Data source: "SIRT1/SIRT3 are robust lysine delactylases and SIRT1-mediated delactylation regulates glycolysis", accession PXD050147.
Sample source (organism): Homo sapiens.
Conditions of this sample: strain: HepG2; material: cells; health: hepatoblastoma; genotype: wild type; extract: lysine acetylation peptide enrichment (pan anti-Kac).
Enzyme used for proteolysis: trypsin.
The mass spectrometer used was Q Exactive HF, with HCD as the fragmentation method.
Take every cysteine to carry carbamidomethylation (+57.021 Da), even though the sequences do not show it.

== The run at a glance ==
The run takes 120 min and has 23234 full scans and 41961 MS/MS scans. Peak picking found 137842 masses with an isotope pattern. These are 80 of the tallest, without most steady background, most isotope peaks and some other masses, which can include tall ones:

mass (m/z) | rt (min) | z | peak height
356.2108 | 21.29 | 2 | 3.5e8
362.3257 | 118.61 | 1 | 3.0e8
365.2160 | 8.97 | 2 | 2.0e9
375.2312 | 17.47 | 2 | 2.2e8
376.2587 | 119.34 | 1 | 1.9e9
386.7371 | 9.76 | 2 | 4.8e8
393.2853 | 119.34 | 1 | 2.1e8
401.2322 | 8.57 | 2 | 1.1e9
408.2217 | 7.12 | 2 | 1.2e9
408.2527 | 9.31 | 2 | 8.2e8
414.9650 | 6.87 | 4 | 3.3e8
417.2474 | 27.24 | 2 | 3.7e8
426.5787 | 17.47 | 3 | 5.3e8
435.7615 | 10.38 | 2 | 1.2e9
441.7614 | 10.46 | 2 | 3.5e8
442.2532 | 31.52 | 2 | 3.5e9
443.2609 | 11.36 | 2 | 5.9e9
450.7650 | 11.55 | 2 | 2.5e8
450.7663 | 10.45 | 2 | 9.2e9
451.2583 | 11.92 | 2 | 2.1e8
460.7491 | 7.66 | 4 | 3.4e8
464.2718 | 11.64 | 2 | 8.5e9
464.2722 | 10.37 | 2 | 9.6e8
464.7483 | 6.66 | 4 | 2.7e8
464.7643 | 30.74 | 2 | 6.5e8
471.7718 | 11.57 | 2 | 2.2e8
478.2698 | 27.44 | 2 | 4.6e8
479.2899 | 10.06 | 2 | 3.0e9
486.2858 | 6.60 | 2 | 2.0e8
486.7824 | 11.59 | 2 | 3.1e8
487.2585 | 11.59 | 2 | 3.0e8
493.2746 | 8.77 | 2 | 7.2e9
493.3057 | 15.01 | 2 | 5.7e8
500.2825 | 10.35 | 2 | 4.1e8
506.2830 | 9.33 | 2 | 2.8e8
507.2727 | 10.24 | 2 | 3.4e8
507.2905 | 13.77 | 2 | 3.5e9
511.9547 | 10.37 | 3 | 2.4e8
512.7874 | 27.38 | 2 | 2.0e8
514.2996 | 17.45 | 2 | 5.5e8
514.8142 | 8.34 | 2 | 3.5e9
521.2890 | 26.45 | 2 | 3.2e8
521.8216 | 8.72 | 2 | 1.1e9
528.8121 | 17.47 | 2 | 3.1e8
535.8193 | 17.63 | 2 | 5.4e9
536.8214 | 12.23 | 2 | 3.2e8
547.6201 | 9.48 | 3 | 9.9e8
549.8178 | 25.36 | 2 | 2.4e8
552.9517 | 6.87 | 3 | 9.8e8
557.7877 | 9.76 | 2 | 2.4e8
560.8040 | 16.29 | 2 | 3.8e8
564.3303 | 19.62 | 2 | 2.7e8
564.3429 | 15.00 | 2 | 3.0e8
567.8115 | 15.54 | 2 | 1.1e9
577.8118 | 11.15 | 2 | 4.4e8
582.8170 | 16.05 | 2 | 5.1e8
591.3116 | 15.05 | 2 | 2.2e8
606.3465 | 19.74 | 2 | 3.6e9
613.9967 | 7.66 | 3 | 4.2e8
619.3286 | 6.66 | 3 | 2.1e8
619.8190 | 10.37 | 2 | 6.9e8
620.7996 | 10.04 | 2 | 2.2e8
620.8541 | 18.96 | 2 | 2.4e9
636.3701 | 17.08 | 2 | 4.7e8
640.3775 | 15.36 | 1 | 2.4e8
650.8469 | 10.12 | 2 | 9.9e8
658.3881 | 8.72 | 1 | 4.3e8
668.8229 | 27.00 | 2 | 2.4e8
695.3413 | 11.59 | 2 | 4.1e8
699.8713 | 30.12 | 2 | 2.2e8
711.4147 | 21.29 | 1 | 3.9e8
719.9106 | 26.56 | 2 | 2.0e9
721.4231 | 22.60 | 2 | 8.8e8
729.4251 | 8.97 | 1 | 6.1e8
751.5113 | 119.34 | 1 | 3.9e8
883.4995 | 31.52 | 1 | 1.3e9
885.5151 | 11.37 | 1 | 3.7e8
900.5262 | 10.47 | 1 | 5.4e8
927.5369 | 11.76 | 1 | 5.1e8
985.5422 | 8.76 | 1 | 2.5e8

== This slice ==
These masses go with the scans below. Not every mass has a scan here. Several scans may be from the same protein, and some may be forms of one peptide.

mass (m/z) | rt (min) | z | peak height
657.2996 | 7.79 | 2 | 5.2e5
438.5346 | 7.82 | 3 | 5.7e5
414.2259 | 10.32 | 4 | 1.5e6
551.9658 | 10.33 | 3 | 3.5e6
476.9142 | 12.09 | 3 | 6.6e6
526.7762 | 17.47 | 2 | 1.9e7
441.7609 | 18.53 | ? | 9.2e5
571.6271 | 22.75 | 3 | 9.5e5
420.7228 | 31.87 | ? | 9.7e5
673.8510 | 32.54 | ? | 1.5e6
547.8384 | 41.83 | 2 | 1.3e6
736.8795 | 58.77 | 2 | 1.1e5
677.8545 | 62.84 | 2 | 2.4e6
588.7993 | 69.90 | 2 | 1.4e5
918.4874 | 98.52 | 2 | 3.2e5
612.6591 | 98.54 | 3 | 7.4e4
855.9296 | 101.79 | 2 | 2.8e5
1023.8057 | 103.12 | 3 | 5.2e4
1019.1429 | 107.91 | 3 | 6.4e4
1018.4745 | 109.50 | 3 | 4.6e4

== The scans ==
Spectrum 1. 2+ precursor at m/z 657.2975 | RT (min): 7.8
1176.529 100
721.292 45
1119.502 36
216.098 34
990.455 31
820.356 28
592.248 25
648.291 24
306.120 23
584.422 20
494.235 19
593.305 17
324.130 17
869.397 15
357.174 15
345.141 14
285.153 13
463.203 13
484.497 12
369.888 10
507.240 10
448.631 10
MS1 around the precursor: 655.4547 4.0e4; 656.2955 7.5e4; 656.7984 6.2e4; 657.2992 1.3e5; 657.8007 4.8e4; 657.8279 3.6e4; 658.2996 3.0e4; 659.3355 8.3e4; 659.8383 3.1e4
Best candidate: HGEK(ac)VEECQR
Probability correct: 0.99
Source protein: Plectin (PLEC, Q15149)
Ions assigned:
b3-H2O 306.120
b3 324.130
internal GEK(ac) 357.174
y3 463.203
b4 494.235
y4 592.248
b5 593.305
parent-H2O(2+) 648.291
y5 721.292
y6 820.356
y7 990.455
y8 1119.502
y9 1176.529

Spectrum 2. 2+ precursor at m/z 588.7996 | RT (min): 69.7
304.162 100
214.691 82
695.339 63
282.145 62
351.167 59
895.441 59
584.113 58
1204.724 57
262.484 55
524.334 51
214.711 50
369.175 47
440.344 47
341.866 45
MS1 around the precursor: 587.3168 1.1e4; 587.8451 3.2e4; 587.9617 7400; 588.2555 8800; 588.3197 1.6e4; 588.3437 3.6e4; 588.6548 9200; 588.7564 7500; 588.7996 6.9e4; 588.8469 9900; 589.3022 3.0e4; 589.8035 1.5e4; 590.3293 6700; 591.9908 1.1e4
Best candidate: (pyro)-QK(ac)SILYDER
Probability correct: 0.99
Source protein: Proteasome subunit alpha type-2 (PSMA2, P25787)
Ions assigned:
b2 282.145
y2 304.162
b3-H2O 351.167
b3 369.175
y5 695.339
y7 895.441

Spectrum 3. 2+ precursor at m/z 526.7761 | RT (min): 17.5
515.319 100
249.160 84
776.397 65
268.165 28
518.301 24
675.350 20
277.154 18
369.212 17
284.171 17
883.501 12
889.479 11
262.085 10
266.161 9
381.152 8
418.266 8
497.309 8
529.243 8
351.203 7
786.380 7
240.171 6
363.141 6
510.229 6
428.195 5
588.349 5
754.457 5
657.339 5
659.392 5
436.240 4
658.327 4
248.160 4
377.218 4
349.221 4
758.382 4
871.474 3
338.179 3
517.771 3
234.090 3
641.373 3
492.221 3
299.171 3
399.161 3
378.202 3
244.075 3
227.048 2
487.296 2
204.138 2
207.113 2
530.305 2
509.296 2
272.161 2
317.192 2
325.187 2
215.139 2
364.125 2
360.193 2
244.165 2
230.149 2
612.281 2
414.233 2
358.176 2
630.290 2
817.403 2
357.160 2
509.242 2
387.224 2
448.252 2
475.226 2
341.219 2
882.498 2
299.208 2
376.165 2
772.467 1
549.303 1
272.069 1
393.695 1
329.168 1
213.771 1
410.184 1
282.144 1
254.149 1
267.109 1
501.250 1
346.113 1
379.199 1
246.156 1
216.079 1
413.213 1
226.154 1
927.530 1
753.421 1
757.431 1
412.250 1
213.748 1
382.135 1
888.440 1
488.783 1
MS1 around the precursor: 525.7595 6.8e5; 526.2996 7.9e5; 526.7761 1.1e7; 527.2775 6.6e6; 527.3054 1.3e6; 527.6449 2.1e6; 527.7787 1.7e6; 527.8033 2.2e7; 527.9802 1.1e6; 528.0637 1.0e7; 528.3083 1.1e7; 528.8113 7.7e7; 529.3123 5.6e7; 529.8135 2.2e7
Best candidate: YLTCPK(ac)TK
Probability correct: 0.99
Source protein: Plectin (PLEC, Q15149)
Ions assigned:
internal LT 215.139
y2-H2O 230.149
internal TC-CO 234.090
internal PK(ac)-CO 240.171
internal TC-H2O 244.075
internal K(ac)T-CO 244.165
y2 248.160
a2 249.160
internal K(ac)T-H2O 254.149
internal TC 262.085
internal PK(ac) 268.165
internal K(ac)T 272.161
b2 277.154
y5(2+) 338.179
internal PK(ac)T-H2O 351.203
b3-H2O 360.193
internal PK(ac)T 369.212
b3 378.202
y3 418.266
internal CPK(ac) 428.195
y7-H2O(2+) 436.240
y4-H2O 497.309
y4 515.319
parent-H2O(2+) 517.771
internal TCPK(ac) 529.243
y5-H2O 657.339
y5-NH3 658.327
y5 675.350
y6-H2O 758.382
y6 776.397
y7-H2O 871.474
y7 889.479

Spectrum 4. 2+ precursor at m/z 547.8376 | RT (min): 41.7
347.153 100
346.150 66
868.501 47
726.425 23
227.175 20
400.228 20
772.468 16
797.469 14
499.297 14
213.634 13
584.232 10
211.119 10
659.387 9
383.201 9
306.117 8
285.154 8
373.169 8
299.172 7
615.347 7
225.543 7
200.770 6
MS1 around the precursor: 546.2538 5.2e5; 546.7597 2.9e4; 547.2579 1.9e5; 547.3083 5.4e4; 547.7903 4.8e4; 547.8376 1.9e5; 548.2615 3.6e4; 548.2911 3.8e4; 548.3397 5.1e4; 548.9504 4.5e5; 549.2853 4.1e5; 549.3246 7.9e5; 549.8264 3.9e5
Best candidate: LLAAGK(ac)VPQR
Probability correct: 0.95
Source protein: Plectin (PLEC, Q15149)
Ions assigned:
b2 227.175
internal AGK(ac) 299.172
y3-NH3 383.201
y3 400.228
y4 499.297
y6 726.425
y7 797.469
y8 868.501

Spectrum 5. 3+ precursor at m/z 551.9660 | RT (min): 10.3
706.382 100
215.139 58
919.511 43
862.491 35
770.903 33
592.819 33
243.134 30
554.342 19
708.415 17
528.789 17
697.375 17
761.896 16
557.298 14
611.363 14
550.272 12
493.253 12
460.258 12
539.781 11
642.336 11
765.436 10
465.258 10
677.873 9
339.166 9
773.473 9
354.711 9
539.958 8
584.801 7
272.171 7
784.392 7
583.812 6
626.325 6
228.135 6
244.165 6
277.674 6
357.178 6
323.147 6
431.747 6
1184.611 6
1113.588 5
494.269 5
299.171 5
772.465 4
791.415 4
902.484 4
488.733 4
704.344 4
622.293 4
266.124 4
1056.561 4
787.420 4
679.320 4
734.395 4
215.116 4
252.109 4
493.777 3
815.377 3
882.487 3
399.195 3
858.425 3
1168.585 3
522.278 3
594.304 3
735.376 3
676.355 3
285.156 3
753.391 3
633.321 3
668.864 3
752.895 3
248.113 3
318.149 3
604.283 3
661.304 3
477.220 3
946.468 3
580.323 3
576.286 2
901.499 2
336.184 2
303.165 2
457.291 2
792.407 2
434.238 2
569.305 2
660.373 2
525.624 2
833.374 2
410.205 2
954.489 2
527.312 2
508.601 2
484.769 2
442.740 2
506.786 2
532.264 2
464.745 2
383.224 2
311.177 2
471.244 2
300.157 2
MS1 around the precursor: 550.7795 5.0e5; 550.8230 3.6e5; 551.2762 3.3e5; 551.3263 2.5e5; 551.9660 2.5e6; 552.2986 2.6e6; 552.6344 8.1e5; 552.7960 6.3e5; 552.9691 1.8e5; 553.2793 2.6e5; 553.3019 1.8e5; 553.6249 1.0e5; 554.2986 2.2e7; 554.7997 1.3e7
Best candidate: LEGK(ac)AGHGPGPGPGRPK
Probability correct: 0.99
Source protein: Transcriptional adapter 3 (TADA3, O75528)
Ions assigned:
a2 215.139
internal GK(ac) 228.135
b2 243.134
y2 244.165
internal GHG 252.109
internal AGH 266.124
y5(2+) 277.674
internal GK(ac)A 299.171
b3 300.157
internal AGHG 323.147
internal EGK(ac)-H2O 339.166
y7(2+) 354.711
internal EGK(ac) 357.178
y8(2+) 383.224
y9(2+) 431.747
y4 457.291
y10(2+) 460.258
internal PGPGR 465.258
y11(2+) 528.789
y5 554.342
y12(2+) 557.298
y13(2+) 592.819
y6 611.363
y14(2+) 677.873
y15(2+) 706.382
y7 708.415
b7 735.376
y16-H2O(2+) 761.896
y8 765.436
y16(2+) 770.903
b8 792.407
y9 862.491
y10-NH3 902.484
y10 919.511
b10 946.468
y11 1056.561
y12 1113.588

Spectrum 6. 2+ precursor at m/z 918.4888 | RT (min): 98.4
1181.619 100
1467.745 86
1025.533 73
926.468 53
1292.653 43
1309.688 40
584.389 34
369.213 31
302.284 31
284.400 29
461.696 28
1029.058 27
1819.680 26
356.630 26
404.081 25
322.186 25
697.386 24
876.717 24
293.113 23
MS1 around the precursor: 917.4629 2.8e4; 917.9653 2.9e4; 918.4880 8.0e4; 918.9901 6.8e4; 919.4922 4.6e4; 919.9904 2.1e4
Best candidate: TPK(ac)GTQGVVTNFEIFR
Probability correct: 0.90
Source protein: Eukaryotic translation initiation factor 3 subunit B (EIF3B, P55884)
Ions assigned:
y2 322.186
b3 369.213
y7 926.468
y8 1025.533
y10 1181.619
y11-NH3 1292.653
y11 1309.688
y13 1467.745

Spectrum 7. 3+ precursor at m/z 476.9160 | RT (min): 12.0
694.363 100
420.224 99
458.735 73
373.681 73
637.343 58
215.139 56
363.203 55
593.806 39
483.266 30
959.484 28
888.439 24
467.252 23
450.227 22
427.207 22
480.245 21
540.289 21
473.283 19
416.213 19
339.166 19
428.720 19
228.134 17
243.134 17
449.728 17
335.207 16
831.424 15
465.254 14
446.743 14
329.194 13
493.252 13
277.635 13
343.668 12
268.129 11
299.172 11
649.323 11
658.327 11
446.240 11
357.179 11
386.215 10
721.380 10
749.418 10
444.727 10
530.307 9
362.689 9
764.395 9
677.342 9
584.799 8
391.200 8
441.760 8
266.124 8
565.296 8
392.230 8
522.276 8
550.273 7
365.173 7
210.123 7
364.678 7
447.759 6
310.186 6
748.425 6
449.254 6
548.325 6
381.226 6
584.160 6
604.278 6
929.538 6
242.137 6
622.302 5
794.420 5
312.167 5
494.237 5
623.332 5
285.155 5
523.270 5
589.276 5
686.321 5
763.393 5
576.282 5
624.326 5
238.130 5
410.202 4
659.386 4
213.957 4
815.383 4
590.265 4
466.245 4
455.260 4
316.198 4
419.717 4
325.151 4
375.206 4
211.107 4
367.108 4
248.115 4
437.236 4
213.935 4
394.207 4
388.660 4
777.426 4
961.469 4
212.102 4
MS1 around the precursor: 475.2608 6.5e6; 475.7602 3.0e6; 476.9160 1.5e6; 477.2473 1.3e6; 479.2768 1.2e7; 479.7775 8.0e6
Relative to scan 5, the neutral mass is about 225.15 Da lighter. The peaks in common include scan 5's b2. Moved by the same mass, divided by the ion's charge: that scan's y5 to 329.194 (y3 here), y6 to 386.215 (y4 here), y7 to 483.266 (y5 here), y7(2+) to 242.137 (y5(2+) here), y8 to 540.289 (y6 here).
Best candidate: LEGK(ac)AGHGPGPGPGR
Probability correct: 0.99
Source protein: Transcriptional adapter 3 (TADA3, O75528)
Ions assigned:
internal GPG 212.102
a2 215.139
y5(2+) 242.137
b2 243.134
internal AGH 266.124
internal GK(ac)A 299.172
y3-NH3 312.167
y3 329.194
internal EGK(ac)-H2O 339.166
internal EGK(ac) 357.179
y4 386.215
y9(2+) 416.213
y10(2+) 444.727
y5-NH3 466.245
y11(2+) 480.245
y5 483.266
y6-NH3 523.270
y6 540.289
y12(2+) 565.296
y13(2+) 593.806
y7 637.343
y14-H2O(2+) 649.323
y14(2+) 658.327
y8-NH3 677.342
y8 694.363
y9 831.424
y10 888.439
y11 959.484

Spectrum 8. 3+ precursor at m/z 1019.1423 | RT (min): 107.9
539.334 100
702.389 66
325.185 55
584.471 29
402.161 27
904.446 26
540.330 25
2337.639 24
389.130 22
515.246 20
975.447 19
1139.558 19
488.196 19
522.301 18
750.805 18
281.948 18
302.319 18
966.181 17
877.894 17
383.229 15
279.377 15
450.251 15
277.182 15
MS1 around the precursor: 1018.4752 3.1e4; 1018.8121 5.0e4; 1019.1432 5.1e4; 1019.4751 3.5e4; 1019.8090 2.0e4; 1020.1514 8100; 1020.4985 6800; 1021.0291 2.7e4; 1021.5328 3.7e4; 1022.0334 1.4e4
Best candidate: SGDAAIVDM(ox)VPGK(ac)PMCVESFSDYPPLGR as its M+2 isotope
Probability correct: 0.90
Source protein: Elongation factor 1-alpha 1 (EEF1A1, P68104) (or a close relative)
Ions assigned:
internal PGK(ac) 325.185
internal PMC 389.130
b5 402.161
internal PMCV 488.196
b6 515.246
y5-NH3 522.301
y5 539.334
y6 702.389
y15(2+) 877.894
y8 904.446
b10 975.447

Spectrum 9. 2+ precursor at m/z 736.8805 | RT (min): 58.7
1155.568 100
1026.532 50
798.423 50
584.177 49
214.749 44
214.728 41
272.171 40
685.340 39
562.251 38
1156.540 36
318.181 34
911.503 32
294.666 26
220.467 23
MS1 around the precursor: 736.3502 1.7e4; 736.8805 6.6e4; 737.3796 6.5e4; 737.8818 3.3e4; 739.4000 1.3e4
Best candidate: FK(ac)EDLLNNGQPR
Probability correct: 0.90
Alternatives: (ac)-FKEDLLNNGQPR [0.05]
Too few site-determining ions to place the modification firmly.
Source protein: Palladin (PALLD, Q8WX93)
Ions assigned for the leading candidate:
y2 272.171
b2 318.181
b4 562.251
y6 685.340
y7 798.423
y8 911.503
y9 1026.532
y10 1155.568

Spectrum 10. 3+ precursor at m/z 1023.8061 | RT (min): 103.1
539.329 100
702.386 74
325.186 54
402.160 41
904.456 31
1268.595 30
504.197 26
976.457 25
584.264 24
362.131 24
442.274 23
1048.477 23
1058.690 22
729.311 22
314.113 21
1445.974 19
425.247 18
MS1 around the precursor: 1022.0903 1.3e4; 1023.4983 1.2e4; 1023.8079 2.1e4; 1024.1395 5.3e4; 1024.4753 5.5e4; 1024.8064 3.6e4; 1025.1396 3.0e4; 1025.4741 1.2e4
Best candidate: SGDAAIVDM(ox)VPGK(ac)PM(ox)CVESFSDYPPLGR
Probability correct: 0.55
Source protein: Elongation factor 1-alpha 1 (EEF1A1, P68104) (or a close relative), if the peptide is right
Ions assigned:
internal PGK(ac) 325.186
b5 402.160
y4-NH3 425.247
y4 442.274
y5 539.329
y6 702.386
y8 904.456

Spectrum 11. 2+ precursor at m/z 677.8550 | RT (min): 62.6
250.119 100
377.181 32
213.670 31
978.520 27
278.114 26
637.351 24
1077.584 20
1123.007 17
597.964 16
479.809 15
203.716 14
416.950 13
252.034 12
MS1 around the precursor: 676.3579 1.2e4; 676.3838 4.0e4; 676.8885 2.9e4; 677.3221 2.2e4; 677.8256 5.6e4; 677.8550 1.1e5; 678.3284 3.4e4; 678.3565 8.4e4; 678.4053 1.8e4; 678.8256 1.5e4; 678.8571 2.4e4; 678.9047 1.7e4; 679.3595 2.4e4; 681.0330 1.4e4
Best candidate: NYVNGK(ac)TFLEK
Probability correct: 0.90
Source protein: Proteasome subunit alpha type-2 (PSMA2, P25787)
Ions assigned:
a2 250.119
b2 278.114
b3 377.181
y5 637.351
y8 978.520
y9 1077.584

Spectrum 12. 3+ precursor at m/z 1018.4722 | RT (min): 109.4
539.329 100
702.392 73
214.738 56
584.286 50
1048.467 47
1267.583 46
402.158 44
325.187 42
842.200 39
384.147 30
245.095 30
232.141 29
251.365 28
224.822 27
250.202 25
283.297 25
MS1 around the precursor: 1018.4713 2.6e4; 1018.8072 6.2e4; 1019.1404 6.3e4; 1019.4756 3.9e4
Best candidate: SGDAAIVDMVPGK(ac)PM(ox)CVESFSDYPPLGR
Probability correct: 0.30
Alternatives: SGDAAIVDM(ox)VPGK(ac)PMCVESFSDYPPLGR [0.30]
Too few site-determining ions to place the modification firmly.
Source protein: Elongation factor 1-alpha 1 (EEF1A1, P68104) (or a close relative), if the peptide is right
Ions assigned for the leading candidate:
y2 232.141
internal PM(ox) 245.095
internal PGK(ac) 325.187
b5-H2O 384.147
b5 402.158
y5 539.329
y6 702.392
y11 1267.583

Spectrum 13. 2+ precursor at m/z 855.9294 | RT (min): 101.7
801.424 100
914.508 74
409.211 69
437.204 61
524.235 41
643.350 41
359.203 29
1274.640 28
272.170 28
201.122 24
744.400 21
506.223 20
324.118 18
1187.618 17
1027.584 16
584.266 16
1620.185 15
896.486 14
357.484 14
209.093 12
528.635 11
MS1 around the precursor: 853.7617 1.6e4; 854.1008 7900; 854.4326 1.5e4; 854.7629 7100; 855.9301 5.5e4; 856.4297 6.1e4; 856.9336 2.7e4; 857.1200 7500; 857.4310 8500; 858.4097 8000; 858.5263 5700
Best candidate: (pyro)-QPDISCILGTGGK(ac)SPR
Probability correct: 0.99
Source protein: Nuclear pore complex protein Nup107 (NUP107, P57740)
Ions assigned:
internal IS 201.122
b2 209.093
y2 272.170
b3 324.118
y3 359.203
a4 409.211
b4 437.204
b5-H2O 506.223
b5 524.235
y6 643.350
y7 744.400
y8 801.424
y9-H2O 896.486
y9 914.508
y10 1027.584
y11 1187.618
y12 1274.640

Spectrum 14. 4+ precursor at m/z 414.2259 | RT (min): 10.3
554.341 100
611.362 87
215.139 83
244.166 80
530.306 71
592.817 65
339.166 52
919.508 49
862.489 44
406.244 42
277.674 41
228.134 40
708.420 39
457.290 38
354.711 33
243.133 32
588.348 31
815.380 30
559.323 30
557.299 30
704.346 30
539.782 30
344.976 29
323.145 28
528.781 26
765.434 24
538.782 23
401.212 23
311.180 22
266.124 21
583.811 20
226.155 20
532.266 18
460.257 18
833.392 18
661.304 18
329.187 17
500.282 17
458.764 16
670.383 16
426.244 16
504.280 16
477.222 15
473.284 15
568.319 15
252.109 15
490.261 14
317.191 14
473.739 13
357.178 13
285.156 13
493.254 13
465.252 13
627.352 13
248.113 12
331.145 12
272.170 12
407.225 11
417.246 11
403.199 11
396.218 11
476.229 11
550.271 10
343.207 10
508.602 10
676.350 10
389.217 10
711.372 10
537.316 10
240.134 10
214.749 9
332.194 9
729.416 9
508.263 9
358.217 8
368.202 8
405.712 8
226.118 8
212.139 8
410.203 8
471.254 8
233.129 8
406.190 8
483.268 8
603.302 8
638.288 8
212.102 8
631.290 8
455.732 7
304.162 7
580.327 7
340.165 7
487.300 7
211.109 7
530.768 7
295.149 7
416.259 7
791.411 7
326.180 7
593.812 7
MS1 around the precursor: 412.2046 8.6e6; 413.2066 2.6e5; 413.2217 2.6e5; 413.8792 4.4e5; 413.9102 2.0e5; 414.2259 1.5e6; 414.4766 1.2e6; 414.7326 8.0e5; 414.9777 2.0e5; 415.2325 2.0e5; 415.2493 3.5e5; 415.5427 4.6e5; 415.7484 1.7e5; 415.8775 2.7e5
Same neutral mass as scan 5, in a different charge state and at about the same time. The peaks in common include that scan's y7(2+), y8, y9, y10, y10(2+), y11(2+), y12(2+) and y13(2+).
Best candidate: LEGK(ac)AGHGPGPGPGRPK
Probability correct: 0.98
Source protein: Transcriptional adapter 3 (TADA3, O75528)
Ions assigned:
internal GPG 212.102
a2 215.139
y2-H2O 226.155
b2 243.133
y2 244.166
internal GHG 252.109
internal AGH 266.124
y5(2+) 277.674
internal PGR 311.180
internal AGHG 323.145
internal EGK(ac)-H2O 339.166
y7(2+) 354.711
internal EGK(ac) 357.178
internal GPGR 368.202
y4 457.290
y10(2+) 460.257
y15(3+) 471.254
b10(2+) 473.739
y11(2+) 528.781
y5-NH3 537.316
y5 554.341
y12(2+) 557.299
y13(2+) 592.817
y6 611.362
y7 708.420
y8 765.434
y9 862.489
y10 919.508

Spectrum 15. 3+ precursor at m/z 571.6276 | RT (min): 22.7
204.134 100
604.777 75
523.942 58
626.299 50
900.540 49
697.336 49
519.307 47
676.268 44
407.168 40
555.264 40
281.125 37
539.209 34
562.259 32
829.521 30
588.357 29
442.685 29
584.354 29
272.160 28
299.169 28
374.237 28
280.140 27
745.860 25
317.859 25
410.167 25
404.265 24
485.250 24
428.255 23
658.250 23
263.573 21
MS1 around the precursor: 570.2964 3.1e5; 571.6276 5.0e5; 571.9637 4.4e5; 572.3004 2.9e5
Best candidate: (ac)-THEEHHAAK(ac)TLGIGK
Probability correct: 0.98
Source protein: ATP-dependent 6-phosphofructokinase, muscle type (PFKM, P08237)
Ions assigned:
y2 204.134
internal K(ac)T 272.160
internal HAA 280.140
b2 281.125
y4 374.237
b6(2+) 407.168
b3 410.167
b7(2+) 442.685
y10(2+) 519.307
y14(3+) 523.942
b4 539.209
b10-H2O(2+) 604.777
b5-H2O 658.250
b5 676.268
y8 829.521

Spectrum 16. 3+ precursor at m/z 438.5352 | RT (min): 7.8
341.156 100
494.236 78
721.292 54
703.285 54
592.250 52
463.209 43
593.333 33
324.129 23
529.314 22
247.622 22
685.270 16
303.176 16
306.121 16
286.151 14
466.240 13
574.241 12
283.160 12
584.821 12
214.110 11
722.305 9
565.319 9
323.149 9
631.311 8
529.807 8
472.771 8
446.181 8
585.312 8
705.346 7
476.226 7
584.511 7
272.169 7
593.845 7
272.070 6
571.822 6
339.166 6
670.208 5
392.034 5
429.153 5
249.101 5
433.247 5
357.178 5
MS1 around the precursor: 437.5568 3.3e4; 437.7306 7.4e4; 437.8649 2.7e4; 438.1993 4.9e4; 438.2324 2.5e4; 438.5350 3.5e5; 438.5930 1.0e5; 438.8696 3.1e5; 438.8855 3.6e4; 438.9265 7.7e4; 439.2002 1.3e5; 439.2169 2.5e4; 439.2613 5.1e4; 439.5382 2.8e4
The same neutral mass as scan 1, in a different charge state and at about the same time. Shared peaks include scan 1's b3, b4, y3, y4 and y5.
Best candidate: HGEK(ac)VEECQR
Probability correct: 0.99
Source protein: Plectin (PLEC, Q15149)
Ions assigned:
b4(2+) 247.622
y2-NH3 286.151
y2 303.176
b3-H2O 306.121
b3 324.129
internal GEK(ac)-H2O 339.166
internal GEK(ac) 357.178
y3-NH3 446.181
y3 463.209
a4 466.240
b4-H2O 476.226
b4 494.236
y4-H2O 574.241
y4 592.250
y5-H2O 703.285
y5 721.292

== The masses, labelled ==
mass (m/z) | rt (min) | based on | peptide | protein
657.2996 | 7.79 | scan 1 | HGEK(ac)VEECQR | PLEC
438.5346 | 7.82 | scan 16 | HGEK(ac)VEECQR | PLEC
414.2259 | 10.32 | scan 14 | LEGK(ac)AGHGPGPGPGRPK | TADA3
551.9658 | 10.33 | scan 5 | LEGK(ac)AGHGPGPGPGRPK | TADA3
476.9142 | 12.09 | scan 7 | LEGK(ac)AGHGPGPGPGR | TADA3
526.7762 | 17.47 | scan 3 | YLTCPK(ac)TK | PLEC
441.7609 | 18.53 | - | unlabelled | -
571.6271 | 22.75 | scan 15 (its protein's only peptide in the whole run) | (ac)-THEEHHAAK(ac)TLGIGK | PFKM (rests on one peptide)
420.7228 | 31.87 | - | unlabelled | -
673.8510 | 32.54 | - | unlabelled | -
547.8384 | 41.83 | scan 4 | LLAAGK(ac)VPQR | PLEC
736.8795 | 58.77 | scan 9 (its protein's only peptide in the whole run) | FK(ac)EDLLNNGQPR (site uncertain) | PALLD (rests on one peptide)
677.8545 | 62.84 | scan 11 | NYVNGK(ac)TFLEK | PSMA2
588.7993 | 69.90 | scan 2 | (pyro)-QK(ac)SILYDER | PSMA2
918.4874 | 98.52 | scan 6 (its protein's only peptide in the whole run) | TPK(ac)GTQGVVTNFEIFR | EIF3B (rests on one peptide)
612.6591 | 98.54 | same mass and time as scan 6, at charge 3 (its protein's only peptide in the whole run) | TPK(ac)GTQGVVTNFEIFR | EIF3B (rests on one peptide)
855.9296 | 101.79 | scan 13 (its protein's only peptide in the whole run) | (pyro)-QPDISCILGTGGK(ac)SPR | NUP107 (rests on one peptide)
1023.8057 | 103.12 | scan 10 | SGDAAIVDM(ox)VPGK(ac)PM(ox)CVESFSDYPPLGR (uncertain) | EEF1A1 (or a close relative), if the peptide is right
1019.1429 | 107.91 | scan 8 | SGDAAIVDM(ox)VPGK(ac)PMCVESFSDYPPLGR as its M+2 isotope | EEF1A1 (or a close relative)
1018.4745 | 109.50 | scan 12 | SGDAAIVDMVPGK(ac)PM(ox)CVESFSDYPPLGR (only a guess) | EEF1A1 (or a close relative), if the peptide is right

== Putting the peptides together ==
- Scans 1, 3, 4 and 16: 3 peptides of Plectin (PLEC, Q15149). These scans cover residues 562-571, 1398-1407 and 4571-4578 of its 4684 residues.
- Scans 2 and 11: 2 peptides of Proteasome subunit alpha type-2 (PSMA2, P25787). These scans cover residues 52-60 and 166-176 of its 234 residues.
- Scans 5, 7 and 14: 2 peptides of Transcriptional adapter 3 (TADA3, O75528). These scans cover residues 106-122 of its 432 residues.